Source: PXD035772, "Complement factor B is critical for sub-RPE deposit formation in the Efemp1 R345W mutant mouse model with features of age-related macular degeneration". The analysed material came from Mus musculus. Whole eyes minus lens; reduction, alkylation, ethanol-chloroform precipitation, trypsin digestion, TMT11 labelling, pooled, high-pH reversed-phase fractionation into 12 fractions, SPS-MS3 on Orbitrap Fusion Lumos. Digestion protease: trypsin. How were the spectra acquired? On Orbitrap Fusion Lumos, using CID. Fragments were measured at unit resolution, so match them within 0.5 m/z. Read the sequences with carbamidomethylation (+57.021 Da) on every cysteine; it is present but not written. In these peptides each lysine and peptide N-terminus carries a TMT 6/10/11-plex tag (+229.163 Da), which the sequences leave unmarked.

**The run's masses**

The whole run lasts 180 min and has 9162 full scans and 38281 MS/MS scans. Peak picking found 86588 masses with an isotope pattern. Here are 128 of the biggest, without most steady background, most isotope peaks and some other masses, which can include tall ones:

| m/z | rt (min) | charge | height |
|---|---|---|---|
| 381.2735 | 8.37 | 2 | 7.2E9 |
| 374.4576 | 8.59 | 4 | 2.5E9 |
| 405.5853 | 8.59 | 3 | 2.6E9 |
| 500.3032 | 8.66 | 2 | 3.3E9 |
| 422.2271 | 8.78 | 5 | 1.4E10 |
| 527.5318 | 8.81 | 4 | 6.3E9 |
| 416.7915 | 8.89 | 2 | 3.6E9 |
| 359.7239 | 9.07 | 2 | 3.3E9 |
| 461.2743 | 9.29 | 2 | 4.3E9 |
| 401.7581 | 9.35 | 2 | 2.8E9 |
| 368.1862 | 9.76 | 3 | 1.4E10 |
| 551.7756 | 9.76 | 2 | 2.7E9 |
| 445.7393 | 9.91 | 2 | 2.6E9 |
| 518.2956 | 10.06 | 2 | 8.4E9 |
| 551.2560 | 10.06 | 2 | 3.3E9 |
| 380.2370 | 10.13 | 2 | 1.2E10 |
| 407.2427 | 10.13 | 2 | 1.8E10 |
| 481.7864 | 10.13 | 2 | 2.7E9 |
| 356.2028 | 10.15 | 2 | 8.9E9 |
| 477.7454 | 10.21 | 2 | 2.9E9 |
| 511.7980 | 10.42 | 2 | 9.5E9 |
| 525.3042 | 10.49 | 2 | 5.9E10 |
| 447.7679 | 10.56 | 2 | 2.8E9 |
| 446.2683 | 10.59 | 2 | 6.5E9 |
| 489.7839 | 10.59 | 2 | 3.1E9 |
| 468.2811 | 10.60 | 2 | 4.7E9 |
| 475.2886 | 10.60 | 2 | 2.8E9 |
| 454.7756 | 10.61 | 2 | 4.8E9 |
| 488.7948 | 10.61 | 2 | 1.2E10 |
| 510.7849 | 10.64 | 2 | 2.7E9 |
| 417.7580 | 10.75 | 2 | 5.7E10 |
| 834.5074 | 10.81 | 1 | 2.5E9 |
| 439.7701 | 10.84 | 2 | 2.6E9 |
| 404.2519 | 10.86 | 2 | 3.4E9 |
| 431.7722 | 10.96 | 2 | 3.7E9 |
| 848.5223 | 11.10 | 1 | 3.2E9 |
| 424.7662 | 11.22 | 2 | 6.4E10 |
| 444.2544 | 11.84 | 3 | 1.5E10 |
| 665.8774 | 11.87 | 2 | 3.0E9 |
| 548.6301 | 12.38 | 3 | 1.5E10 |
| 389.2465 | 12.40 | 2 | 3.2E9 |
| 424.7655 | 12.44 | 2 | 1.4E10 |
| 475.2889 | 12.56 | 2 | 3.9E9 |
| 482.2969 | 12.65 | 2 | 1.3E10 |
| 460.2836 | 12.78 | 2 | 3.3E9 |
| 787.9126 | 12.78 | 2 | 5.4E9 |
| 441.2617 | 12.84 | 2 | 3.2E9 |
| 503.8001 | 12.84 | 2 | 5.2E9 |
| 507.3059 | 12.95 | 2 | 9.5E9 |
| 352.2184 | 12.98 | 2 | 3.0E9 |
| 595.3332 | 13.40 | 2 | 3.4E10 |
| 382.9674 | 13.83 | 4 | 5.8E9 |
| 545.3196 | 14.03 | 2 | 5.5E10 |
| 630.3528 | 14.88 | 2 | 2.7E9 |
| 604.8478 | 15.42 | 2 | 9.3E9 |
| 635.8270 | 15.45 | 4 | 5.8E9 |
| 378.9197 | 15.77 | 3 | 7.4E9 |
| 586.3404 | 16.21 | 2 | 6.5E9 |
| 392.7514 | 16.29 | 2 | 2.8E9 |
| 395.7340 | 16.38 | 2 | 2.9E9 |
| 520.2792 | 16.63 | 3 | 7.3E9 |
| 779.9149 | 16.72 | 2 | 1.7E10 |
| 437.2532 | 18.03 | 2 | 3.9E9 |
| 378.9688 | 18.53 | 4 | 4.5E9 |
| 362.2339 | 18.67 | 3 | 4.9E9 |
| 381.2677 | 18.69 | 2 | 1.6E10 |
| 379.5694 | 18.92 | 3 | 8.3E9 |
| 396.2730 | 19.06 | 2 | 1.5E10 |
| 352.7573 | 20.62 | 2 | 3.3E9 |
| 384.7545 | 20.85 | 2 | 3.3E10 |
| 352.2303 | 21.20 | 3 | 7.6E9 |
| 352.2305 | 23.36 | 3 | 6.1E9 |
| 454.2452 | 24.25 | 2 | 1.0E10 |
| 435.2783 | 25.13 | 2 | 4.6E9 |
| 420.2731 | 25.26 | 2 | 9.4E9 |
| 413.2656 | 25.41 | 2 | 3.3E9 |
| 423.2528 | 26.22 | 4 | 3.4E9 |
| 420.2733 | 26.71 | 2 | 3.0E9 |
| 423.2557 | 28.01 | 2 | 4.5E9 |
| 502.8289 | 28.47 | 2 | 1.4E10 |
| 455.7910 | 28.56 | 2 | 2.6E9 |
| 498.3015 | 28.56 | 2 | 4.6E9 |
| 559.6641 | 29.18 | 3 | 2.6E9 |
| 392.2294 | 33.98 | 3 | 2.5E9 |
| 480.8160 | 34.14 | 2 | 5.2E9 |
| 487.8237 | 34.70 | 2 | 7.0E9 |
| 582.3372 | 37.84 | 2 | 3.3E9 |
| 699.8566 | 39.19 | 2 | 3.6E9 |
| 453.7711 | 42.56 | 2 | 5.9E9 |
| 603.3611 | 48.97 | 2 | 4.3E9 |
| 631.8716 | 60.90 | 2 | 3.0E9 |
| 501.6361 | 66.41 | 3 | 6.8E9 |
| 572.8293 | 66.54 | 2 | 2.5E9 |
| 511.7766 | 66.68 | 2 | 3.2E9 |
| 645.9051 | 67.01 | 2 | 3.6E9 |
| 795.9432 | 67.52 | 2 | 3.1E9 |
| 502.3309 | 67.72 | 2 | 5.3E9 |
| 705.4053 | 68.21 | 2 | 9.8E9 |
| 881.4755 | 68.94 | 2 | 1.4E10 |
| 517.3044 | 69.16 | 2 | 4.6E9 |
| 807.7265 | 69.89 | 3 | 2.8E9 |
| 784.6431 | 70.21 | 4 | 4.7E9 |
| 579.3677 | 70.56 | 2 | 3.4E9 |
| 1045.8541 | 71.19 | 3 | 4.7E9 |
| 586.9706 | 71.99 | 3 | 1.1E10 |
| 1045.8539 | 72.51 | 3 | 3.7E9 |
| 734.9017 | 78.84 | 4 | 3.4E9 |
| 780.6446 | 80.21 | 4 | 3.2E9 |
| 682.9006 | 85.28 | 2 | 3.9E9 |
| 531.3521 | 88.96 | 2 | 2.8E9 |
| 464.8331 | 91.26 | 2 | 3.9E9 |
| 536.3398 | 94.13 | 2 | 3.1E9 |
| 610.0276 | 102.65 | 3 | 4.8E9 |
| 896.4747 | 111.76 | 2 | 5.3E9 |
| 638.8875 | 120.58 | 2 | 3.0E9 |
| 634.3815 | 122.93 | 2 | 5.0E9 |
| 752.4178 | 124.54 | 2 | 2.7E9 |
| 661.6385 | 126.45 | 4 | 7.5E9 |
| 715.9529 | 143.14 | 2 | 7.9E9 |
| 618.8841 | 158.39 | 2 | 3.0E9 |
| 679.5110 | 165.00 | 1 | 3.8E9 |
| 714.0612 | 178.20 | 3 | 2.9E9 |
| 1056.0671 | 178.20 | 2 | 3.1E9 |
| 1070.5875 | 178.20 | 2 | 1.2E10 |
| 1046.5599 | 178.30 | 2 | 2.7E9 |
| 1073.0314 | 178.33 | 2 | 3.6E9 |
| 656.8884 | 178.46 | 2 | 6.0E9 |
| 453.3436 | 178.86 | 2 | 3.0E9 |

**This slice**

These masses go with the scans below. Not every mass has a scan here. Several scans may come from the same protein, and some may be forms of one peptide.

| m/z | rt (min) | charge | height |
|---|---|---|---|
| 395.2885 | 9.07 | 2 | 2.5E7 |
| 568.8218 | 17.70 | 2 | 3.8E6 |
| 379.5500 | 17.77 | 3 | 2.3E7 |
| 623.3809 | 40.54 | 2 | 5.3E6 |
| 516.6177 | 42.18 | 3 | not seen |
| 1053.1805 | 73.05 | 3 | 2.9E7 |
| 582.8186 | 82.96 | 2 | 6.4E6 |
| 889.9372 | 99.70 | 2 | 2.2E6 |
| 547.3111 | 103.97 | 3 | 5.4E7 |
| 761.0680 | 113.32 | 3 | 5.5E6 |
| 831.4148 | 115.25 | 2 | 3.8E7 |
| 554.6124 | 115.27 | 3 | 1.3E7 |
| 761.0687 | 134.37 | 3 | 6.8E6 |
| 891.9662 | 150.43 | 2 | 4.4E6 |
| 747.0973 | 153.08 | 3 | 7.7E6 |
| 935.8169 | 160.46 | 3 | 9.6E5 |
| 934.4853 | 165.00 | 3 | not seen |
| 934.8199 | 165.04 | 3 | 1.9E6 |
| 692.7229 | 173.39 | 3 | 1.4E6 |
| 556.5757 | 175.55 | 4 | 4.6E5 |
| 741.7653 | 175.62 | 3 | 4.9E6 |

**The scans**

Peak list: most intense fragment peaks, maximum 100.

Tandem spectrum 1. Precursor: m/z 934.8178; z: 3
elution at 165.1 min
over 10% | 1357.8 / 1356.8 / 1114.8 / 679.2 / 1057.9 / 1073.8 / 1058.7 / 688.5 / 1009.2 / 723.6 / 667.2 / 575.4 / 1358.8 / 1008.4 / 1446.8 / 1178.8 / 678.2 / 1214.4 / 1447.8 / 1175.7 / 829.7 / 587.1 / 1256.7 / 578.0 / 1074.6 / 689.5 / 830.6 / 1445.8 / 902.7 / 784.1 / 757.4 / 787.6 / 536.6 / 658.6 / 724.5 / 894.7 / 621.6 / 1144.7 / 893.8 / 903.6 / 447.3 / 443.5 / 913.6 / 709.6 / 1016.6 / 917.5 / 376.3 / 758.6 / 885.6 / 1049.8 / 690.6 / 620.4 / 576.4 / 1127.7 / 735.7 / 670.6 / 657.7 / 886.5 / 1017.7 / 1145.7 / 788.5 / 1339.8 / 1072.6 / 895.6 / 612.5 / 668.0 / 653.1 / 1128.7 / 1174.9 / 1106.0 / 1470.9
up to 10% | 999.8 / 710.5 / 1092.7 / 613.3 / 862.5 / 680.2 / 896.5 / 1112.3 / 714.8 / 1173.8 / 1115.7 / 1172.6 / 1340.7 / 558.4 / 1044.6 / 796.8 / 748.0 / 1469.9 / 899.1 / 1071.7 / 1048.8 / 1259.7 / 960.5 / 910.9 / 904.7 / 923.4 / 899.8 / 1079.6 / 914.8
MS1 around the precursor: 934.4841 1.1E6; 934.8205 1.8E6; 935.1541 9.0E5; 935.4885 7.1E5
What each peak is: y1 at 376.3, y2 at 447.3, y3 at 575.4, y4 at 688.5, y5 at 787.6, y6 at 902.7, y7 at 1016.6, y8 at 1144.7, y9 at 1259.7, y10 at 1356.8, y10++ at 679.2, y11 at 1469.9, y11++ at 735.7, b3 at 620.4, b4 at 757.4, b6 at 1072.6, b7 at 1173.8, b9 at 1446.8, b9++ at 723.6, b14++ at 1008.4, b15++ at 1057.9, b16++ at 1114.8, b17++ at 1178.8, b18++ at 1214.4, y3-NH3 at 558.4, y8-NH3 at 1127.7, y3 13C at 576.4, y4 13C at 689.5, y5 13C at 788.5, y7 13C at 1017.7, y8-NH3 13C at 1128.7, y8 13C at 1145.7, b9 13C at 1447.8
ID: NYLHQ[+0.9840]WTCLPDQNDVIQAK (0.65) / N[+0.9840]YLHQWTCLPDQNDVIQAK (0.20) / NYLHQWTCLPDQ[+0.9840]NDVIQAK (0.05)
Protein: Nebulin (Neb, A0A571BF46)

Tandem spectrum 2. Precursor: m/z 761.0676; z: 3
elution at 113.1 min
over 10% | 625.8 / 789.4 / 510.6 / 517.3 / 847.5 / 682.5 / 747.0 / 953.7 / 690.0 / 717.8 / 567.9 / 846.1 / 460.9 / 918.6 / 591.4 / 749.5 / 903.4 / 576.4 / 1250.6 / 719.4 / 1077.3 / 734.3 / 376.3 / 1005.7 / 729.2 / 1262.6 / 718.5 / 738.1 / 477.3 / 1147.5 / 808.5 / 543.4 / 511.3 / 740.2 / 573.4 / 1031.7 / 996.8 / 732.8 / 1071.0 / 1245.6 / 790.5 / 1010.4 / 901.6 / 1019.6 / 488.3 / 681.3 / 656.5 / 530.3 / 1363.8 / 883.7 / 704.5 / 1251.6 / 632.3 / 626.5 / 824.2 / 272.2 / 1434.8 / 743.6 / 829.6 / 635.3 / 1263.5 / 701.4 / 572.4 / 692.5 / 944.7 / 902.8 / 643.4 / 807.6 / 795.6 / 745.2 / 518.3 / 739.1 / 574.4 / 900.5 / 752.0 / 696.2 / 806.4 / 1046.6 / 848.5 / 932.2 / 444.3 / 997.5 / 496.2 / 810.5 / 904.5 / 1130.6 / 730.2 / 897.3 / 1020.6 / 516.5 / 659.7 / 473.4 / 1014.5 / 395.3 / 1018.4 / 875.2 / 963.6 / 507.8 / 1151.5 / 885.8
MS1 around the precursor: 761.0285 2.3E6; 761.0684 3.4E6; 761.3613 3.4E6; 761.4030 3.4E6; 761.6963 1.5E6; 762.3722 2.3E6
What each peak is: y1 at 376.3, y2 at 477.3, y3 at 591.4, y4 at 719.4, y5 at 847.5, y6 at 918.6, y7 at 1031.7, y7++ at 516.5, y8 at 1130.6, b3 at 517.3, b7 at 963.6, b8++ at 510.6, b9 at 1151.5, b9++ at 576.4, b10 at 1250.6, b10++ at 625.8, b11 at 1363.8, b11++ at 682.5, b12 at 1434.8, b12++ at 717.8, b14++ at 846.1, b15++ at 903.4, b16++ at 953.7, y3-H2O at 573.4, y6-H2O at 900.5, y4-H2O or a5 at 701.4, b3 13C at 518.3, y5 13C at 848.5, b10 13C at 1251.6
ID: TSVPDSM[+15.9949]GMVLAQQNTK (0.60) / TSVP[+15.9949]DSMGMVLAQQNTK (0.35)
Protein: Nebulin (Neb, A0A571BF46)

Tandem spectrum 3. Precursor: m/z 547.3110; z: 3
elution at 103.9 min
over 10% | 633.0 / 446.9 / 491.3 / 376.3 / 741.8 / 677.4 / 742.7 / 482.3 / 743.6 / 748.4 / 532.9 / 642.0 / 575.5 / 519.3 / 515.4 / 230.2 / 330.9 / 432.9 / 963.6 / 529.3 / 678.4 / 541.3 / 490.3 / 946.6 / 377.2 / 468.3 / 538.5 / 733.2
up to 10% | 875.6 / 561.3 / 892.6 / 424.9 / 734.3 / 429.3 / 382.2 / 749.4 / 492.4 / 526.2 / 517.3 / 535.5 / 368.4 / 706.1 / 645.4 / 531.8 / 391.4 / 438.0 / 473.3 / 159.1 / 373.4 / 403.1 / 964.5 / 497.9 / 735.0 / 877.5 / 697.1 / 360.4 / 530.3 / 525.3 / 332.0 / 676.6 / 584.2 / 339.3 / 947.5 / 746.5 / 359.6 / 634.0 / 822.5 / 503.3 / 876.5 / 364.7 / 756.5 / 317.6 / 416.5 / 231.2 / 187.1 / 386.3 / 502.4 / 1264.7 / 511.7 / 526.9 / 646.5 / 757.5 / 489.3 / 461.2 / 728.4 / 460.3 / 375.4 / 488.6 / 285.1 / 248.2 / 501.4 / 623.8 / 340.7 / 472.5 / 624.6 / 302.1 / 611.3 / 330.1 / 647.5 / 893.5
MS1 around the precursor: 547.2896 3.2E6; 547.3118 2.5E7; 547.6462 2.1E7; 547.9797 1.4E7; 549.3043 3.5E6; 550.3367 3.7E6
What each peak is: y1 at 376.3, y2 at 491.3, y3 at 677.4, y4 at 748.4, y5 at 877.5, b1 at 386.3, b4++ at 382.2, b5 at 892.6, b5++ at 446.9, b6 at 963.6, b6++ at 482.3, b7++ at 575.5, b8 at 1264.7, b8++ at 633.0, b3-NH3 at 645.4, b4-NH3 at 746.5, b6-NH3 at 946.6, precursor-H2O+++ at 541.3, immonium W at 159.1, y1 13C at 377.2, y2 13C at 492.4, b3-NH3 13C at 646.5, y3 13C at 678.4, y4 13C at 749.4, b5 13C at 893.5, b6-NH3 13C at 947.5, b6 13C at 964.5
ID: RLYTEAWDK (0.99)
Protein: Nebulin (Neb, A0A571BF46)

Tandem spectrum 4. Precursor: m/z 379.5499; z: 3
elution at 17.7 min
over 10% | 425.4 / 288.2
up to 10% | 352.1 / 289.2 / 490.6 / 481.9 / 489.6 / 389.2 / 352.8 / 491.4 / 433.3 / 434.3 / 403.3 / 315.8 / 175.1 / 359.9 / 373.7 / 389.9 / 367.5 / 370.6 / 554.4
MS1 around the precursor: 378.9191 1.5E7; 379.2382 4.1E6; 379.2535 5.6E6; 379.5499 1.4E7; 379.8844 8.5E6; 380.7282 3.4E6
What each peak is: y2 at 288.2, b5++ at 425.4, b6++ at 481.9
ID: RQGYDLR (0.90)
Protein: Nebulin (Neb, A0A571BF46)

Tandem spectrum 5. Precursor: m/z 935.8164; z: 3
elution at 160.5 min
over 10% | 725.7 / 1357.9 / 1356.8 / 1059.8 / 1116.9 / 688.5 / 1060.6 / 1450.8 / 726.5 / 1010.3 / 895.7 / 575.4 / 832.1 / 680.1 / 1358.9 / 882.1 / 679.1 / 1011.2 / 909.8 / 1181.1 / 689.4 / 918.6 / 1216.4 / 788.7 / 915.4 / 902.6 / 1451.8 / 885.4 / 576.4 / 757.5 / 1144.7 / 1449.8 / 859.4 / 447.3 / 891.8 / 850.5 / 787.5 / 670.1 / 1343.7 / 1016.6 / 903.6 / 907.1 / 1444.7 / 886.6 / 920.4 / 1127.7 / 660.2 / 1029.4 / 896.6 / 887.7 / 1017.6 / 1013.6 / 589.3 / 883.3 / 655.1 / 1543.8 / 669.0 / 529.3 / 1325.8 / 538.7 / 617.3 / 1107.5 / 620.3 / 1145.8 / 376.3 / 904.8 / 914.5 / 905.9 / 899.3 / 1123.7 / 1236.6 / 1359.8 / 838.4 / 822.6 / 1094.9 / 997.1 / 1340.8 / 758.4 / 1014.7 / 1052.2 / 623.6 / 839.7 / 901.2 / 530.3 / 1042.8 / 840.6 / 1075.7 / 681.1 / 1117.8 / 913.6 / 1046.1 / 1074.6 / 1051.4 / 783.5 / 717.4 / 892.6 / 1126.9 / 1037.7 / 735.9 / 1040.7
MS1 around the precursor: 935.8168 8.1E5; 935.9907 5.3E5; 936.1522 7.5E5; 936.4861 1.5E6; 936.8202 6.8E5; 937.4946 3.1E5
What each peak is: y1 at 376.3, y2 at 447.3, y3 at 575.4, y4 at 688.5, y5 at 787.5, y6 at 902.6, y7 at 1016.6, y8 at 1144.7, y10 at 1356.8, y10++ at 679.1, b3 at 620.3, b4 at 757.5, b5 at 885.4, b6 at 1075.7, b8++ at 669.0, b9 at 1449.8, b9++ at 725.7, b12++ at 895.7, b14++ at 1010.3, b15++ at 1059.8, y4 13C at 689.4, b4 13C at 758.4, y6 13C at 903.6, y8 13C at 1145.8
ID: NYLHQW[+3.9949]TCLPDQNDVIQAK (0.85)
Protein: Nebulin (Neb, A0A571BF46)

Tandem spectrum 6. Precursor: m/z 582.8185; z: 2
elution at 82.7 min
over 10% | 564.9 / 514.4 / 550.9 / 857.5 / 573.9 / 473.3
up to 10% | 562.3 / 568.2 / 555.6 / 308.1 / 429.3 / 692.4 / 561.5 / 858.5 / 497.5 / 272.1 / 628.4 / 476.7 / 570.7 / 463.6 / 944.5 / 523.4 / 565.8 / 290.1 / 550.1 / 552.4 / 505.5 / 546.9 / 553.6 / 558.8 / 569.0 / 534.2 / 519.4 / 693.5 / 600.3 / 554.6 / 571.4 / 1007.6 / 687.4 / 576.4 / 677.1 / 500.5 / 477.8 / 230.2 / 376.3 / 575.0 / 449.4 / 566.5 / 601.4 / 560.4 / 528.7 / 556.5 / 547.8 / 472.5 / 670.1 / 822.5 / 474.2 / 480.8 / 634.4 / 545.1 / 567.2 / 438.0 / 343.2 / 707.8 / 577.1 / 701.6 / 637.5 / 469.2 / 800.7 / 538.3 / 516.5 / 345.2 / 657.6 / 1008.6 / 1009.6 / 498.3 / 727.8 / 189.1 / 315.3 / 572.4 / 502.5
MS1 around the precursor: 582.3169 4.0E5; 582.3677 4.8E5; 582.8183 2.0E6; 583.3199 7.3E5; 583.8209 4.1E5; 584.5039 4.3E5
What each peak is: y3 at 308.1, y6 at 564.9, b3 at 600.3, b6 at 857.5, b7 at 944.5, y3-H2O at 290.1, precursor-H2O++ at 573.9, y6 13C at 565.8, b6 13C at 858.5
ID: QELSGISTT (0.85)
Protein: Ena/VASP-like protein (Evl, P70429)

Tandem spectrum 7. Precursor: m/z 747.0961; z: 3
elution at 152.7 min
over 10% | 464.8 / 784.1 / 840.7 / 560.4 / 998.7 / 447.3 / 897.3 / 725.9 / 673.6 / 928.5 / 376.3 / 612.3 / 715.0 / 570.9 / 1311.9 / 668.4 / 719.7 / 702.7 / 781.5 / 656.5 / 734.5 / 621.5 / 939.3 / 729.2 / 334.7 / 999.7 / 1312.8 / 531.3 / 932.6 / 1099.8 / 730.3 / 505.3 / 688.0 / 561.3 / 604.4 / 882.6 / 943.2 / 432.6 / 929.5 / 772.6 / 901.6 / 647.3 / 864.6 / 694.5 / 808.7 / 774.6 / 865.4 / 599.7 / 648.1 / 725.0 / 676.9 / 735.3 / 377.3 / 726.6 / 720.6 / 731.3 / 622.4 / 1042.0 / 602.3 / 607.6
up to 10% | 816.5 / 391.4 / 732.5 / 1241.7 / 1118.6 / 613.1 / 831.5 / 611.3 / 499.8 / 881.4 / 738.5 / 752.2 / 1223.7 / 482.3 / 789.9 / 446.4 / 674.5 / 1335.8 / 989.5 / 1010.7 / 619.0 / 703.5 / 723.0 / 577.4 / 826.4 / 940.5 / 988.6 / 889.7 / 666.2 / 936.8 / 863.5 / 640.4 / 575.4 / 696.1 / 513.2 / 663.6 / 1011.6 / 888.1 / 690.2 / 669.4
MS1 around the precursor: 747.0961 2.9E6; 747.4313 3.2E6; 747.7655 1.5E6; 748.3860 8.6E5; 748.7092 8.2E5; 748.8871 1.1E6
What each peak is: y1 at 376.3, y2 at 447.3, y3 at 560.4, y4 at 673.6, y5 at 772.6, y6 at 901.6, y7 at 998.7, y7++ at 499.8, y8 at 1099.8, y10 at 1311.9, b3 at 531.3, b4 at 668.4, b4++ at 334.7, b5 at 781.5, b5++ at 391.4, b6 at 928.5, b6++ at 464.8, b8++ at 570.9, b9 at 1241.7, b9++ at 621.5, b11++ at 734.5, b12++ at 784.1, b13++ at 840.7, b14++ at 897.3, b15++ at 932.6, b9-H2O++ at 612.3, b14-H2O++ at 888.1, a4 at 640.4, y1 13C at 377.3, y3 13C at 561.3, b4 13C at 669.4, y4 13C at 674.5, b6 13C at 929.5, y7 13C at 999.7, y10 13C at 1312.8
ID: TTVHIM[+15.9949]PDTPEVILAK (0.99)
Protein: Nebulin (Neb, A0A571BF46)

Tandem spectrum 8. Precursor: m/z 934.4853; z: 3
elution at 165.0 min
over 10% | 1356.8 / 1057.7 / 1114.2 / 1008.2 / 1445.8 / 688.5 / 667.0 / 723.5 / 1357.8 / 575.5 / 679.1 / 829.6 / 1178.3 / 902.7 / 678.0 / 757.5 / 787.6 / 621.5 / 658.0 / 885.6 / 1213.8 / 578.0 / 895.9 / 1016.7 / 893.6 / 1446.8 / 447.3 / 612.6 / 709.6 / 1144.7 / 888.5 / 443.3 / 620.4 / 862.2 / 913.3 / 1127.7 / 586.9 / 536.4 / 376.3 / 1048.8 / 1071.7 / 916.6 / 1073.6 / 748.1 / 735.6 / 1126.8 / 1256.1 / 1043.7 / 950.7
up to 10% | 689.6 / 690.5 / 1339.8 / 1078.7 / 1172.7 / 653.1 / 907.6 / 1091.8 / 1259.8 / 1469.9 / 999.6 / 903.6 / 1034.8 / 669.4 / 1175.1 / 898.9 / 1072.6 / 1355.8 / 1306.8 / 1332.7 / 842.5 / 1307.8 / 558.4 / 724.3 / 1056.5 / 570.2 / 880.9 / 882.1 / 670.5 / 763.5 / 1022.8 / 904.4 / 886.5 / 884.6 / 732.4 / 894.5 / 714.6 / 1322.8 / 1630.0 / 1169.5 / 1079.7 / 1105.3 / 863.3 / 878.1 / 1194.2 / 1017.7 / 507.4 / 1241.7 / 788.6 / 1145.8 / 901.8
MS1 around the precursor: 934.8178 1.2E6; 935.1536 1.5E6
Compared with scan 5, the neutral mass is about 3.99 Da lighter. Shared peaks include scan 5's y3, y4, y5, y6, y7, y8, y10 and y10++. Shifted by that mass, divided by the ion's charge: that scan's b6 to 1071.7, b8++ to 667.0, b9 to 1445.8, b9++ to 723.5, b12++ to 893.6.
What each peak is: y1 at 376.3, y2 at 447.3, y3 at 575.5, y4 at 688.5, y5 at 787.6, y6 at 902.7, y7 at 1016.7, y8 at 1144.7, y9 at 1259.8, y10 at 1356.8, y10++ at 679.1, y11 at 1469.9, y11++ at 735.6, y12 at 1630.0, y16++ at 1091.8, b2 at 507.4, b3 at 620.4, b4 at 757.5, b5++ at 443.3, b6 at 1071.7, b6++ at 536.4, b7 at 1172.7, b7++ at 586.9, b8 at 1332.7, b8++ at 667.0, b9 at 1445.8, b9++ at 723.5, b11++ at 829.6, b12++ at 893.6, b13++ at 950.7, b14++ at 1008.2, b15++ at 1057.7, b16++ at 1114.2, b17++ at 1178.3, b18++ at 1213.8, y3-NH3 at 558.4, y8-NH3 at 1127.7, y9-H2O at 1241.7, y9-H2O++ at 621.5, y10-NH3 at 1339.8, b5 or y6-NH3 at 885.6, y4 13C at 689.6, y5 13C at 788.6, y6 13C at 903.6, y7 13C at 1017.7, b6 13C at 1072.6, y8 13C at 1145.8, y10 13C at 1357.8, b9 13C at 1446.8
ID: NYLHQWTCLPDQNDVIQAK (0.99)
Protein: Nebulin (Neb, A0A571BF46)

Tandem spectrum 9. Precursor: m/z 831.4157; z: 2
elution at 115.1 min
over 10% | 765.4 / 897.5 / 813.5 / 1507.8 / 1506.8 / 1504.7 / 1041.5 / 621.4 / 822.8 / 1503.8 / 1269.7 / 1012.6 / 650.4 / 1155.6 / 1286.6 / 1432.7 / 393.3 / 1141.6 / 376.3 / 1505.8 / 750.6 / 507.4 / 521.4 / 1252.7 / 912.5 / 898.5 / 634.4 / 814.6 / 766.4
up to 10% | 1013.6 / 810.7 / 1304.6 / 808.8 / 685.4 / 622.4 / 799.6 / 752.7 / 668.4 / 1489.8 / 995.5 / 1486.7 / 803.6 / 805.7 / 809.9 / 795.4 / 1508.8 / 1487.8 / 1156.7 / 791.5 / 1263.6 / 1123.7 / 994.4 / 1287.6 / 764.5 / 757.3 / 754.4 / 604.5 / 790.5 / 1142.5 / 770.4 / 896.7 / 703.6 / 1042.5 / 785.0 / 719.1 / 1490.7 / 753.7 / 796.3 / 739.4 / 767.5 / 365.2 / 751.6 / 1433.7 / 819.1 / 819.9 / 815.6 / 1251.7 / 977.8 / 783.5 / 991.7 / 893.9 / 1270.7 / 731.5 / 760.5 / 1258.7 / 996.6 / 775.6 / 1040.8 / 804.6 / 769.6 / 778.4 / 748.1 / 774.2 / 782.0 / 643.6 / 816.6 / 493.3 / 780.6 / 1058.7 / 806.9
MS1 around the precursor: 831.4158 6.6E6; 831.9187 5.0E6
What each peak is: y1 at 376.3, y2 at 507.4, y3 at 621.4, y4 at 750.6, y5 at 897.5, y6 at 1012.6, y7 at 1141.6, y8 at 1269.7, b1 at 393.3, b2 at 521.4, b3 at 650.4, b4 at 765.4, b5 at 912.5, b6 at 1041.5, b7 at 1155.6, b8 at 1286.6, y3-NH3 at 604.5, y6-NH3 at 995.5, y7-H2O at 1123.7, y8-H2O at 1251.7, y8-NH3 at 1252.7, a1 at 365.2, a2 at 493.3, precursor-H2O++ at 822.8, y4 13C at 751.6, b4 13C at 766.4, y5 13C at 898.5, y6-NH3 13C at 996.6, y6 13C at 1013.6, b6 13C at 1042.5, y7 13C at 1142.5, b7 13C at 1156.7, y8 13C at 1270.7, b8 13C at 1287.6
ID: YQEDFENMK (0.99)
Protein: Nebulin (Neb, A0A571BF46)

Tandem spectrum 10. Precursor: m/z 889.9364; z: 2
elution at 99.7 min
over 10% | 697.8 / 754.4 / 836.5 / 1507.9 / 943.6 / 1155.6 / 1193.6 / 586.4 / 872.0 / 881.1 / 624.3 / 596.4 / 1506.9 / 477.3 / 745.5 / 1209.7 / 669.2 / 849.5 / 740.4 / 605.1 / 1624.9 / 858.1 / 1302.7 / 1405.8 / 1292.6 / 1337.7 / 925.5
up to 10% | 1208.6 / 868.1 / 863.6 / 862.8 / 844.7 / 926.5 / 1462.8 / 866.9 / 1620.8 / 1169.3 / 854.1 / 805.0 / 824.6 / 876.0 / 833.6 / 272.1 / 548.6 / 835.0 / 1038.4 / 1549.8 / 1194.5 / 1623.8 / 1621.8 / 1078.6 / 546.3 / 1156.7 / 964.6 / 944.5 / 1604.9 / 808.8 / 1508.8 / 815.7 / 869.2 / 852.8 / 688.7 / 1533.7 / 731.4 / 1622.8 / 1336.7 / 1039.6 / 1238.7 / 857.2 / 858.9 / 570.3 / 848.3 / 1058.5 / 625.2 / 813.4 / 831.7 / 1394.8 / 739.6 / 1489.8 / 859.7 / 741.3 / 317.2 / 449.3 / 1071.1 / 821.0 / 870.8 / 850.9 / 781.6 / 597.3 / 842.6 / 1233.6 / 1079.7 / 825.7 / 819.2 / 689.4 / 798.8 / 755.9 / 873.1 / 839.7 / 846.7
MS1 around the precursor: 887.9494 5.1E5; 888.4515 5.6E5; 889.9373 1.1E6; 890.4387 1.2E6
What each peak is: y5 at 586.4, y8 at 943.6, y9 at 1058.5, y10 at 1155.6, y11 at 1302.7, y12 at 1462.8, b1 at 317.2, b2 at 477.3, b3 at 624.3, b5 at 836.5, b6 at 964.6, b7 at 1078.6, b8 at 1193.6, b9 at 1292.6, b10 at 1405.8, b11 at 1533.7, b12 at 1604.9, y8-H2O at 925.5, a2 at 449.3, a3 at 596.4, precursor-H2O++ at 881.1, b3 13C at 625.2, y8 13C at 944.5, b7 13C at 1079.7, y10 13C at 1156.7, b8 13C at 1194.5
ID: SCFPDQNDVIQAR (0.99)
Protein: Nebulin (Neb, A0A571BF46)

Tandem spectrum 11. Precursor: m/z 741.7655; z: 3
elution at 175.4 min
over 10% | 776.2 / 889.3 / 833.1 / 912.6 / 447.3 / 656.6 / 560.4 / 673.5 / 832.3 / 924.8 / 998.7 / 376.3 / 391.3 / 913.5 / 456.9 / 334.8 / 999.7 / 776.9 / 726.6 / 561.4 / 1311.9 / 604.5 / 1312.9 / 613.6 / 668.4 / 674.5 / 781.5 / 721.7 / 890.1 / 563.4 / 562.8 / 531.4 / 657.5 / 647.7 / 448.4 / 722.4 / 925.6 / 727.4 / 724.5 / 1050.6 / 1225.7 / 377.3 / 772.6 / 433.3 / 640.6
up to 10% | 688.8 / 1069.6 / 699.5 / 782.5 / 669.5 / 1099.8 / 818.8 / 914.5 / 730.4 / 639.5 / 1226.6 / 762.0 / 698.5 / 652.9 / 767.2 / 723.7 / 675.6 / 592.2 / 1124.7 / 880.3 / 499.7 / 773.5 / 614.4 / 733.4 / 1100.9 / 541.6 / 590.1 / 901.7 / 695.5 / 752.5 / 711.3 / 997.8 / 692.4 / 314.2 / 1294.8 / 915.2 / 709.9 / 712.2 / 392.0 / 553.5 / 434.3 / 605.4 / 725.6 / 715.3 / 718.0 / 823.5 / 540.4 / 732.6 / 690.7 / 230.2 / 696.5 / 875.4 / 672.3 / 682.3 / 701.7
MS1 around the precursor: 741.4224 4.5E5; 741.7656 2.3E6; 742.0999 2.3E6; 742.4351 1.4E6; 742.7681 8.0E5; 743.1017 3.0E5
Against scan 7, this peptide measures about 15.99 Da lighter. Recurring here: that scan's y2, y3, y4, y5, y6, y7, y8 and y10. Shifted by that mass, divided by the ion's charge: scan 7's b6 to 912.6, b6++ to 456.9, b8++ to 562.8, b9 to 1225.7, b9++ to 613.6.
What each peak is: y1 at 376.3, y2 at 447.3, y3 at 560.4, y4 at 673.5, y5 at 772.6, y6 at 901.7, y7 at 998.7, y8 at 1099.8, y10 at 1311.9, y10++ at 656.6, b3 at 531.4, b4 at 668.4, b4++ at 334.8, b5 at 781.5, b5++ at 391.3, b6 at 912.6, b6++ at 456.9, b8 at 1124.7, b8++ at 562.8, b9 at 1225.7, b9++ at 613.6, b11++ at 726.6, b12++ at 776.2, b13++ at 832.3, b14++ at 889.3, b15++ at 924.8, b9-H2O++ at 604.5, b10-H2O++ at 652.9, b13-H2O++ at 823.5, y1 13C at 377.3, y2 13C at 448.4, y3 13C at 561.4, b4 13C at 669.5, y4 13C at 674.5, y5 13C at 773.5, b5 13C at 782.5, b6 13C at 913.5, y7 13C at 999.7, y8 13C at 1100.9, b9 13C at 1226.6, y10 13C at 1312.9
ID: TTVHIMPDTPEVILAK (0.99)
Protein: Nebulin (Neb, A0A571BF46)

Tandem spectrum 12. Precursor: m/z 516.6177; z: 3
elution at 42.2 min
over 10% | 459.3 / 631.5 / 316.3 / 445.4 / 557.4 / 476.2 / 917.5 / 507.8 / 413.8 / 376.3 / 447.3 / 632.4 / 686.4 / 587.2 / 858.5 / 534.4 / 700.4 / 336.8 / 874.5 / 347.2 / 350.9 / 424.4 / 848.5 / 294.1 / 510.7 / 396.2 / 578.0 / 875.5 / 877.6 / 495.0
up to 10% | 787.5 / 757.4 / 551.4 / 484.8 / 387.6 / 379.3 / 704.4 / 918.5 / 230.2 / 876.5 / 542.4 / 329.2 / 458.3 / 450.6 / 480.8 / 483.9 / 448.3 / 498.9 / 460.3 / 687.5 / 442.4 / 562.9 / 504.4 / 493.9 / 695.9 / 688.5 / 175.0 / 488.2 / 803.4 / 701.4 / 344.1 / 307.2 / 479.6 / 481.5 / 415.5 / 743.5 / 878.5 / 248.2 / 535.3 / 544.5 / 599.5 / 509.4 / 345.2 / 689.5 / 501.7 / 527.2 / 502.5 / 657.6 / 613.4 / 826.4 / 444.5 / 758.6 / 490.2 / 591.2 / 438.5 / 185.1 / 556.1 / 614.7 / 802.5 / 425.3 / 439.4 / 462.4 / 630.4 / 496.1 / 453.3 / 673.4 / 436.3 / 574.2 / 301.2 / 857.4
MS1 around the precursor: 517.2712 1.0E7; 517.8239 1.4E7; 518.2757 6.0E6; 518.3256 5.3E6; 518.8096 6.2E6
What each peak is: y1 at 376.3, y2 at 447.3, y3 at 534.4, y4 at 631.5, y4++ at 316.3, y6 at 848.5, y8++ at 562.9, b2 at 424.4, b3++ at 294.1, b4 at 700.4, b4++ at 350.9, b5 at 757.4, b5++ at 379.3, b6 at 917.5, b6++ at 459.3, b7++ at 507.8, b8++ at 551.4, y4-H2O at 613.4, b9-H2O++ at 578.0, y5++ or a2 at 396.2, b3 or b9++ at 587.2, precursor-H2O+++ at 510.7, b2 13C at 425.3, y2 13C at 448.3, y3 13C at 535.3, y4 13C at 632.4, b4 13C at 701.4, b5 13C at 758.6, b6 13C at 918.5
ID: GHYIGCPSAK (0.99)
Protein: Nebulin (Neb, A0A571BF46)

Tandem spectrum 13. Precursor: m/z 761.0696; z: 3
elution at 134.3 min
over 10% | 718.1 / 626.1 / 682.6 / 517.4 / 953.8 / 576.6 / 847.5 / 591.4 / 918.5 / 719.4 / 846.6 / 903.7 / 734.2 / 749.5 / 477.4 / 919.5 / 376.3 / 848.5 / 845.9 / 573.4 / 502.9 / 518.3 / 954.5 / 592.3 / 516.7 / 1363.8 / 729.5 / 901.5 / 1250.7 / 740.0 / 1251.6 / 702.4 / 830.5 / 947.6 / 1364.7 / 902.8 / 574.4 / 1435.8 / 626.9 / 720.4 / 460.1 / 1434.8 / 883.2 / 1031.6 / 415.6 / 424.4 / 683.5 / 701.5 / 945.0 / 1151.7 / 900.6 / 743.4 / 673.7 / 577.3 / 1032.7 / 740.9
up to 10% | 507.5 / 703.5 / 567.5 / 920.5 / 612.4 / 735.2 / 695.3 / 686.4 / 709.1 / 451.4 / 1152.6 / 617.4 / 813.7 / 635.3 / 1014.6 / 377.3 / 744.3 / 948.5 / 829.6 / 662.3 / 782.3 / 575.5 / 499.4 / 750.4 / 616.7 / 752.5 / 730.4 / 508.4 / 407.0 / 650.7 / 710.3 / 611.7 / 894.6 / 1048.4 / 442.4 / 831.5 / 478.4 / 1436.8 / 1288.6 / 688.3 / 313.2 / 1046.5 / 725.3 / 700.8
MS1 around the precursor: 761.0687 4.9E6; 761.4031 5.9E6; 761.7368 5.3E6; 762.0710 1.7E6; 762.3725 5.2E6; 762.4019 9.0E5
What each peak is: y1 at 376.3, y2 at 477.4, y3 at 591.4, y4 at 719.4, y5 at 847.5, y5++ at 424.4, y6 at 918.5, y7 at 1031.6, y14++ at 883.2, b3 at 517.4, b5 at 729.5, b7 at 947.6, b8++ at 502.9, b9++ at 576.6, b10 at 1250.7, b10++ at 626.1, b11 at 1363.8, b11++ at 682.6, b12 at 1434.8, b12++ at 718.1, b14++ at 845.9, b16++ at 953.8, y3-H2O at 573.4, y4-H2O at 701.5, y4-NH3 at 702.4, y5-NH3 at 830.5, y6-NH3 at 901.5, y7-NH3 at 1014.6, b3-H2O at 499.4, b12-H2O++ at 709.1, y1 13C at 377.3, y2 13C at 478.4, b3 13C at 518.3, y3 13C at 592.3, y4-NH3 13C at 703.5, y4 13C at 720.4, b5 13C at 730.4, y5-NH3 13C at 831.5, y5 13C at 848.5, y6 13C at 919.5, b7 13C at 948.5, y7 13C at 1032.7, b10 13C at 1251.6, b11 13C at 1364.7
ID: TSVPDSMGM[+15.9949]VLAQQNTK (0.75) / TSVPDSM[+15.9949]GMVLAQQNTK (0.20)
Protein: Nebulin (Neb, A0A571BF46)

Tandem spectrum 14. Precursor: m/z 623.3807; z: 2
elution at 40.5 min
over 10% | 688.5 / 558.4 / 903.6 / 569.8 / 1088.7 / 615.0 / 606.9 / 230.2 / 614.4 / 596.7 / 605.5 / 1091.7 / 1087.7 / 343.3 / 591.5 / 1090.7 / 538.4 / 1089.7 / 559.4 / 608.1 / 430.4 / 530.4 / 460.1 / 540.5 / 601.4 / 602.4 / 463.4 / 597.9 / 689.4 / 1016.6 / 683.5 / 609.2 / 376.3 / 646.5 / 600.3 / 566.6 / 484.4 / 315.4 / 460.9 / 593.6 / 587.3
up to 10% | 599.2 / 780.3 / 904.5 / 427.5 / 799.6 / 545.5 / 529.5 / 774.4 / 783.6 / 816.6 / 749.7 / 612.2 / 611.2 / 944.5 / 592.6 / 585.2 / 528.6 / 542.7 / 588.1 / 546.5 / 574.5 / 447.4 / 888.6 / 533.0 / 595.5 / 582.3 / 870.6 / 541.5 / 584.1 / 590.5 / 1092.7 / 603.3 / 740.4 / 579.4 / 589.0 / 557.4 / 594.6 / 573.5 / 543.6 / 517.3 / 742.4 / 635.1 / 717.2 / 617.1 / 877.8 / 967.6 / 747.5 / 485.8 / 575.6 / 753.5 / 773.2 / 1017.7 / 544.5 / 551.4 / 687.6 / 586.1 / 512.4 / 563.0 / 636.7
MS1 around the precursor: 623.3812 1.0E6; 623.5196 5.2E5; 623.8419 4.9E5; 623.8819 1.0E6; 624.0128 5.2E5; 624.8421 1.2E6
What each peak is: y1 at 376.3, y2 at 463.4, y3 at 591.5, y4 at 688.5, y5 at 816.6, y6 at 903.6, b1 at 343.3, b2 at 430.4, b3 at 558.4, b5 at 783.6, b6 at 870.6, y3-H2O at 573.5, y5-NH3 at 799.6, b3-H2O at 540.5, a1 at 315.4, a3 at 530.4, precursor-H2O++ at 614.4, b3 13C at 559.4, y3 13C at 592.6, y4 13C at 689.4, y6 13C at 904.5
ID: LSQPQSK (0.98)
Protein: NF-kappa-B inhibitor-interacting Ras-like protein 1 (Nkiras1, Q8CEC5)

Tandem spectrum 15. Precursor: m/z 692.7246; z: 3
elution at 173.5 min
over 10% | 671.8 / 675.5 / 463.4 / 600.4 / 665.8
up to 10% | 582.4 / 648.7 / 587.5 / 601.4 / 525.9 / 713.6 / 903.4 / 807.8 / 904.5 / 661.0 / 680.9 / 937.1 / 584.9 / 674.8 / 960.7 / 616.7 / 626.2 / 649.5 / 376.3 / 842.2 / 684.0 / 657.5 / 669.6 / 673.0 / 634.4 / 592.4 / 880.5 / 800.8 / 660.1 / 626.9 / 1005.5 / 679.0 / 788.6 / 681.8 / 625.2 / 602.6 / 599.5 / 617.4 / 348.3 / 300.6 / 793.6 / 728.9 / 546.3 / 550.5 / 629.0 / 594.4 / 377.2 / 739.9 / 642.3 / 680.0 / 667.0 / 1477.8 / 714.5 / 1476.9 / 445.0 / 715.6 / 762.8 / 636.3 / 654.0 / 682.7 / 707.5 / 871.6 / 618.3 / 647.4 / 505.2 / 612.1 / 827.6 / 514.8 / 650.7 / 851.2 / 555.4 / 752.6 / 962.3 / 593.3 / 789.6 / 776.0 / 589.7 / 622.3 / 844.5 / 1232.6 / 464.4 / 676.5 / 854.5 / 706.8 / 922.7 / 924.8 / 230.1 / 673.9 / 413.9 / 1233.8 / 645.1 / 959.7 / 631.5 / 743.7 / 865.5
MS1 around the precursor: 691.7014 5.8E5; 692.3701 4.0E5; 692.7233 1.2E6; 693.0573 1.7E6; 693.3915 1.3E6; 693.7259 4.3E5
What each peak is: y1 at 376.3, y2 at 463.4, y3 at 600.4, y4 at 713.6, y8++ at 587.5, b3 at 592.4, b5 at 788.6, b6 at 903.4, b8++ at 582.4, b11 at 1476.9, y2 13C at 464.4, b3 13C at 593.3, y3 13C at 601.4, y4 13C at 714.5, b5 13C at 789.6, b11 13C at 1477.8
ID: FQSPVDM[+15.9949]LSILHSK (0.99)
Protein: Nebulin (Neb, A0A571BF46)

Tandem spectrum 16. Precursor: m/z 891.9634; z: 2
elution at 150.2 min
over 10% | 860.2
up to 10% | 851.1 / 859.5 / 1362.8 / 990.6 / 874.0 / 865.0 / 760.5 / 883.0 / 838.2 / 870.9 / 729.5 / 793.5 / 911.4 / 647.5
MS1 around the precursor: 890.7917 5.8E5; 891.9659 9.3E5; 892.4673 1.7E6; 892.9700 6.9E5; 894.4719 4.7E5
What each peak is: b4 at 647.5, b5 at 760.5, b7 at 990.6, b11 at 1362.8
ID: GIGW[+3.9949]LTEGSVEVM[+15.9949]R (0.35)
Protein: Nebulin (Neb, A0A571BF46), if the peptide is right

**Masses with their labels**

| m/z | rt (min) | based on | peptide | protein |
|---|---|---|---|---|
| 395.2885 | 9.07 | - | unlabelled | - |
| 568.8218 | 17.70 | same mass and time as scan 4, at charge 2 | RQGYDLR | Neb |
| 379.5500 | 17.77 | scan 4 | RQGYDLR | Neb |
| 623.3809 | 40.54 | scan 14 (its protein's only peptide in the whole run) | LSQPQSK | Nkiras1 (rests on one peptide) |
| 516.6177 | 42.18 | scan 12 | GHYIGCPSAK | Neb |
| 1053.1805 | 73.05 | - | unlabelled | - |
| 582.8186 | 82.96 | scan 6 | QELSGISTT | Evl |
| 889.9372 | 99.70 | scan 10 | SCFPDQNDVIQAR | Neb |
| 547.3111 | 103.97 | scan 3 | RLYTEAWDK | Neb |
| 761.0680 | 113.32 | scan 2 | TSVPDSM[+15.9949]GMVLAQQNTK (site uncertain) | Neb |
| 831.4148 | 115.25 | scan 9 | YQEDFENMK | Neb |
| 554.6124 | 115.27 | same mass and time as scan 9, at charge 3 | YQEDFENMK | Neb |
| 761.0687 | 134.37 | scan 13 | TSVPDSMGM[+15.9949]VLAQQNTK (site uncertain) | Neb |
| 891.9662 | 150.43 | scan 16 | GIGW[+3.9949]LTEGSVEVM[+15.9949]R (only a guess) | Neb, if the peptide is right |
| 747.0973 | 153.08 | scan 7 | TTVHIM[+15.9949]PDTPEVILAK | Neb |
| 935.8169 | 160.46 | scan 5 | NYLHQW[+3.9949]TCLPDQNDVIQAK | Neb |
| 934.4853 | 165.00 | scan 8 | NYLHQWTCLPDQNDVIQAK | Neb |
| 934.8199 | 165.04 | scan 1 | NYLHQ[+0.9840]WTCLPDQNDVIQAK (site uncertain) | Neb |
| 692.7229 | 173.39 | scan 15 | FQSPVDM[+15.9949]LSILHSK | Neb |
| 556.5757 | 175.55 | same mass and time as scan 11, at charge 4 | TTVHIMPDTPEVILAK | Neb |
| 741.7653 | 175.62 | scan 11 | TTVHIMPDTPEVILAK | Neb |

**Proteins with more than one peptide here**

- Scans 1, 2, 3, 4, 5, 7, 8, 9, 10, 11, 12, 13 and 15: 9 peptides of Nebulin (Neb, A0A571BF46). These scans cover residues 307-315, 1477-1493, 2378-2396, 2727-2742, 2959-2967, 3734-3740, 4499-4508, 4571-4583 and 4781-4794 of its 7488 residues. Scan 16 may belong here too.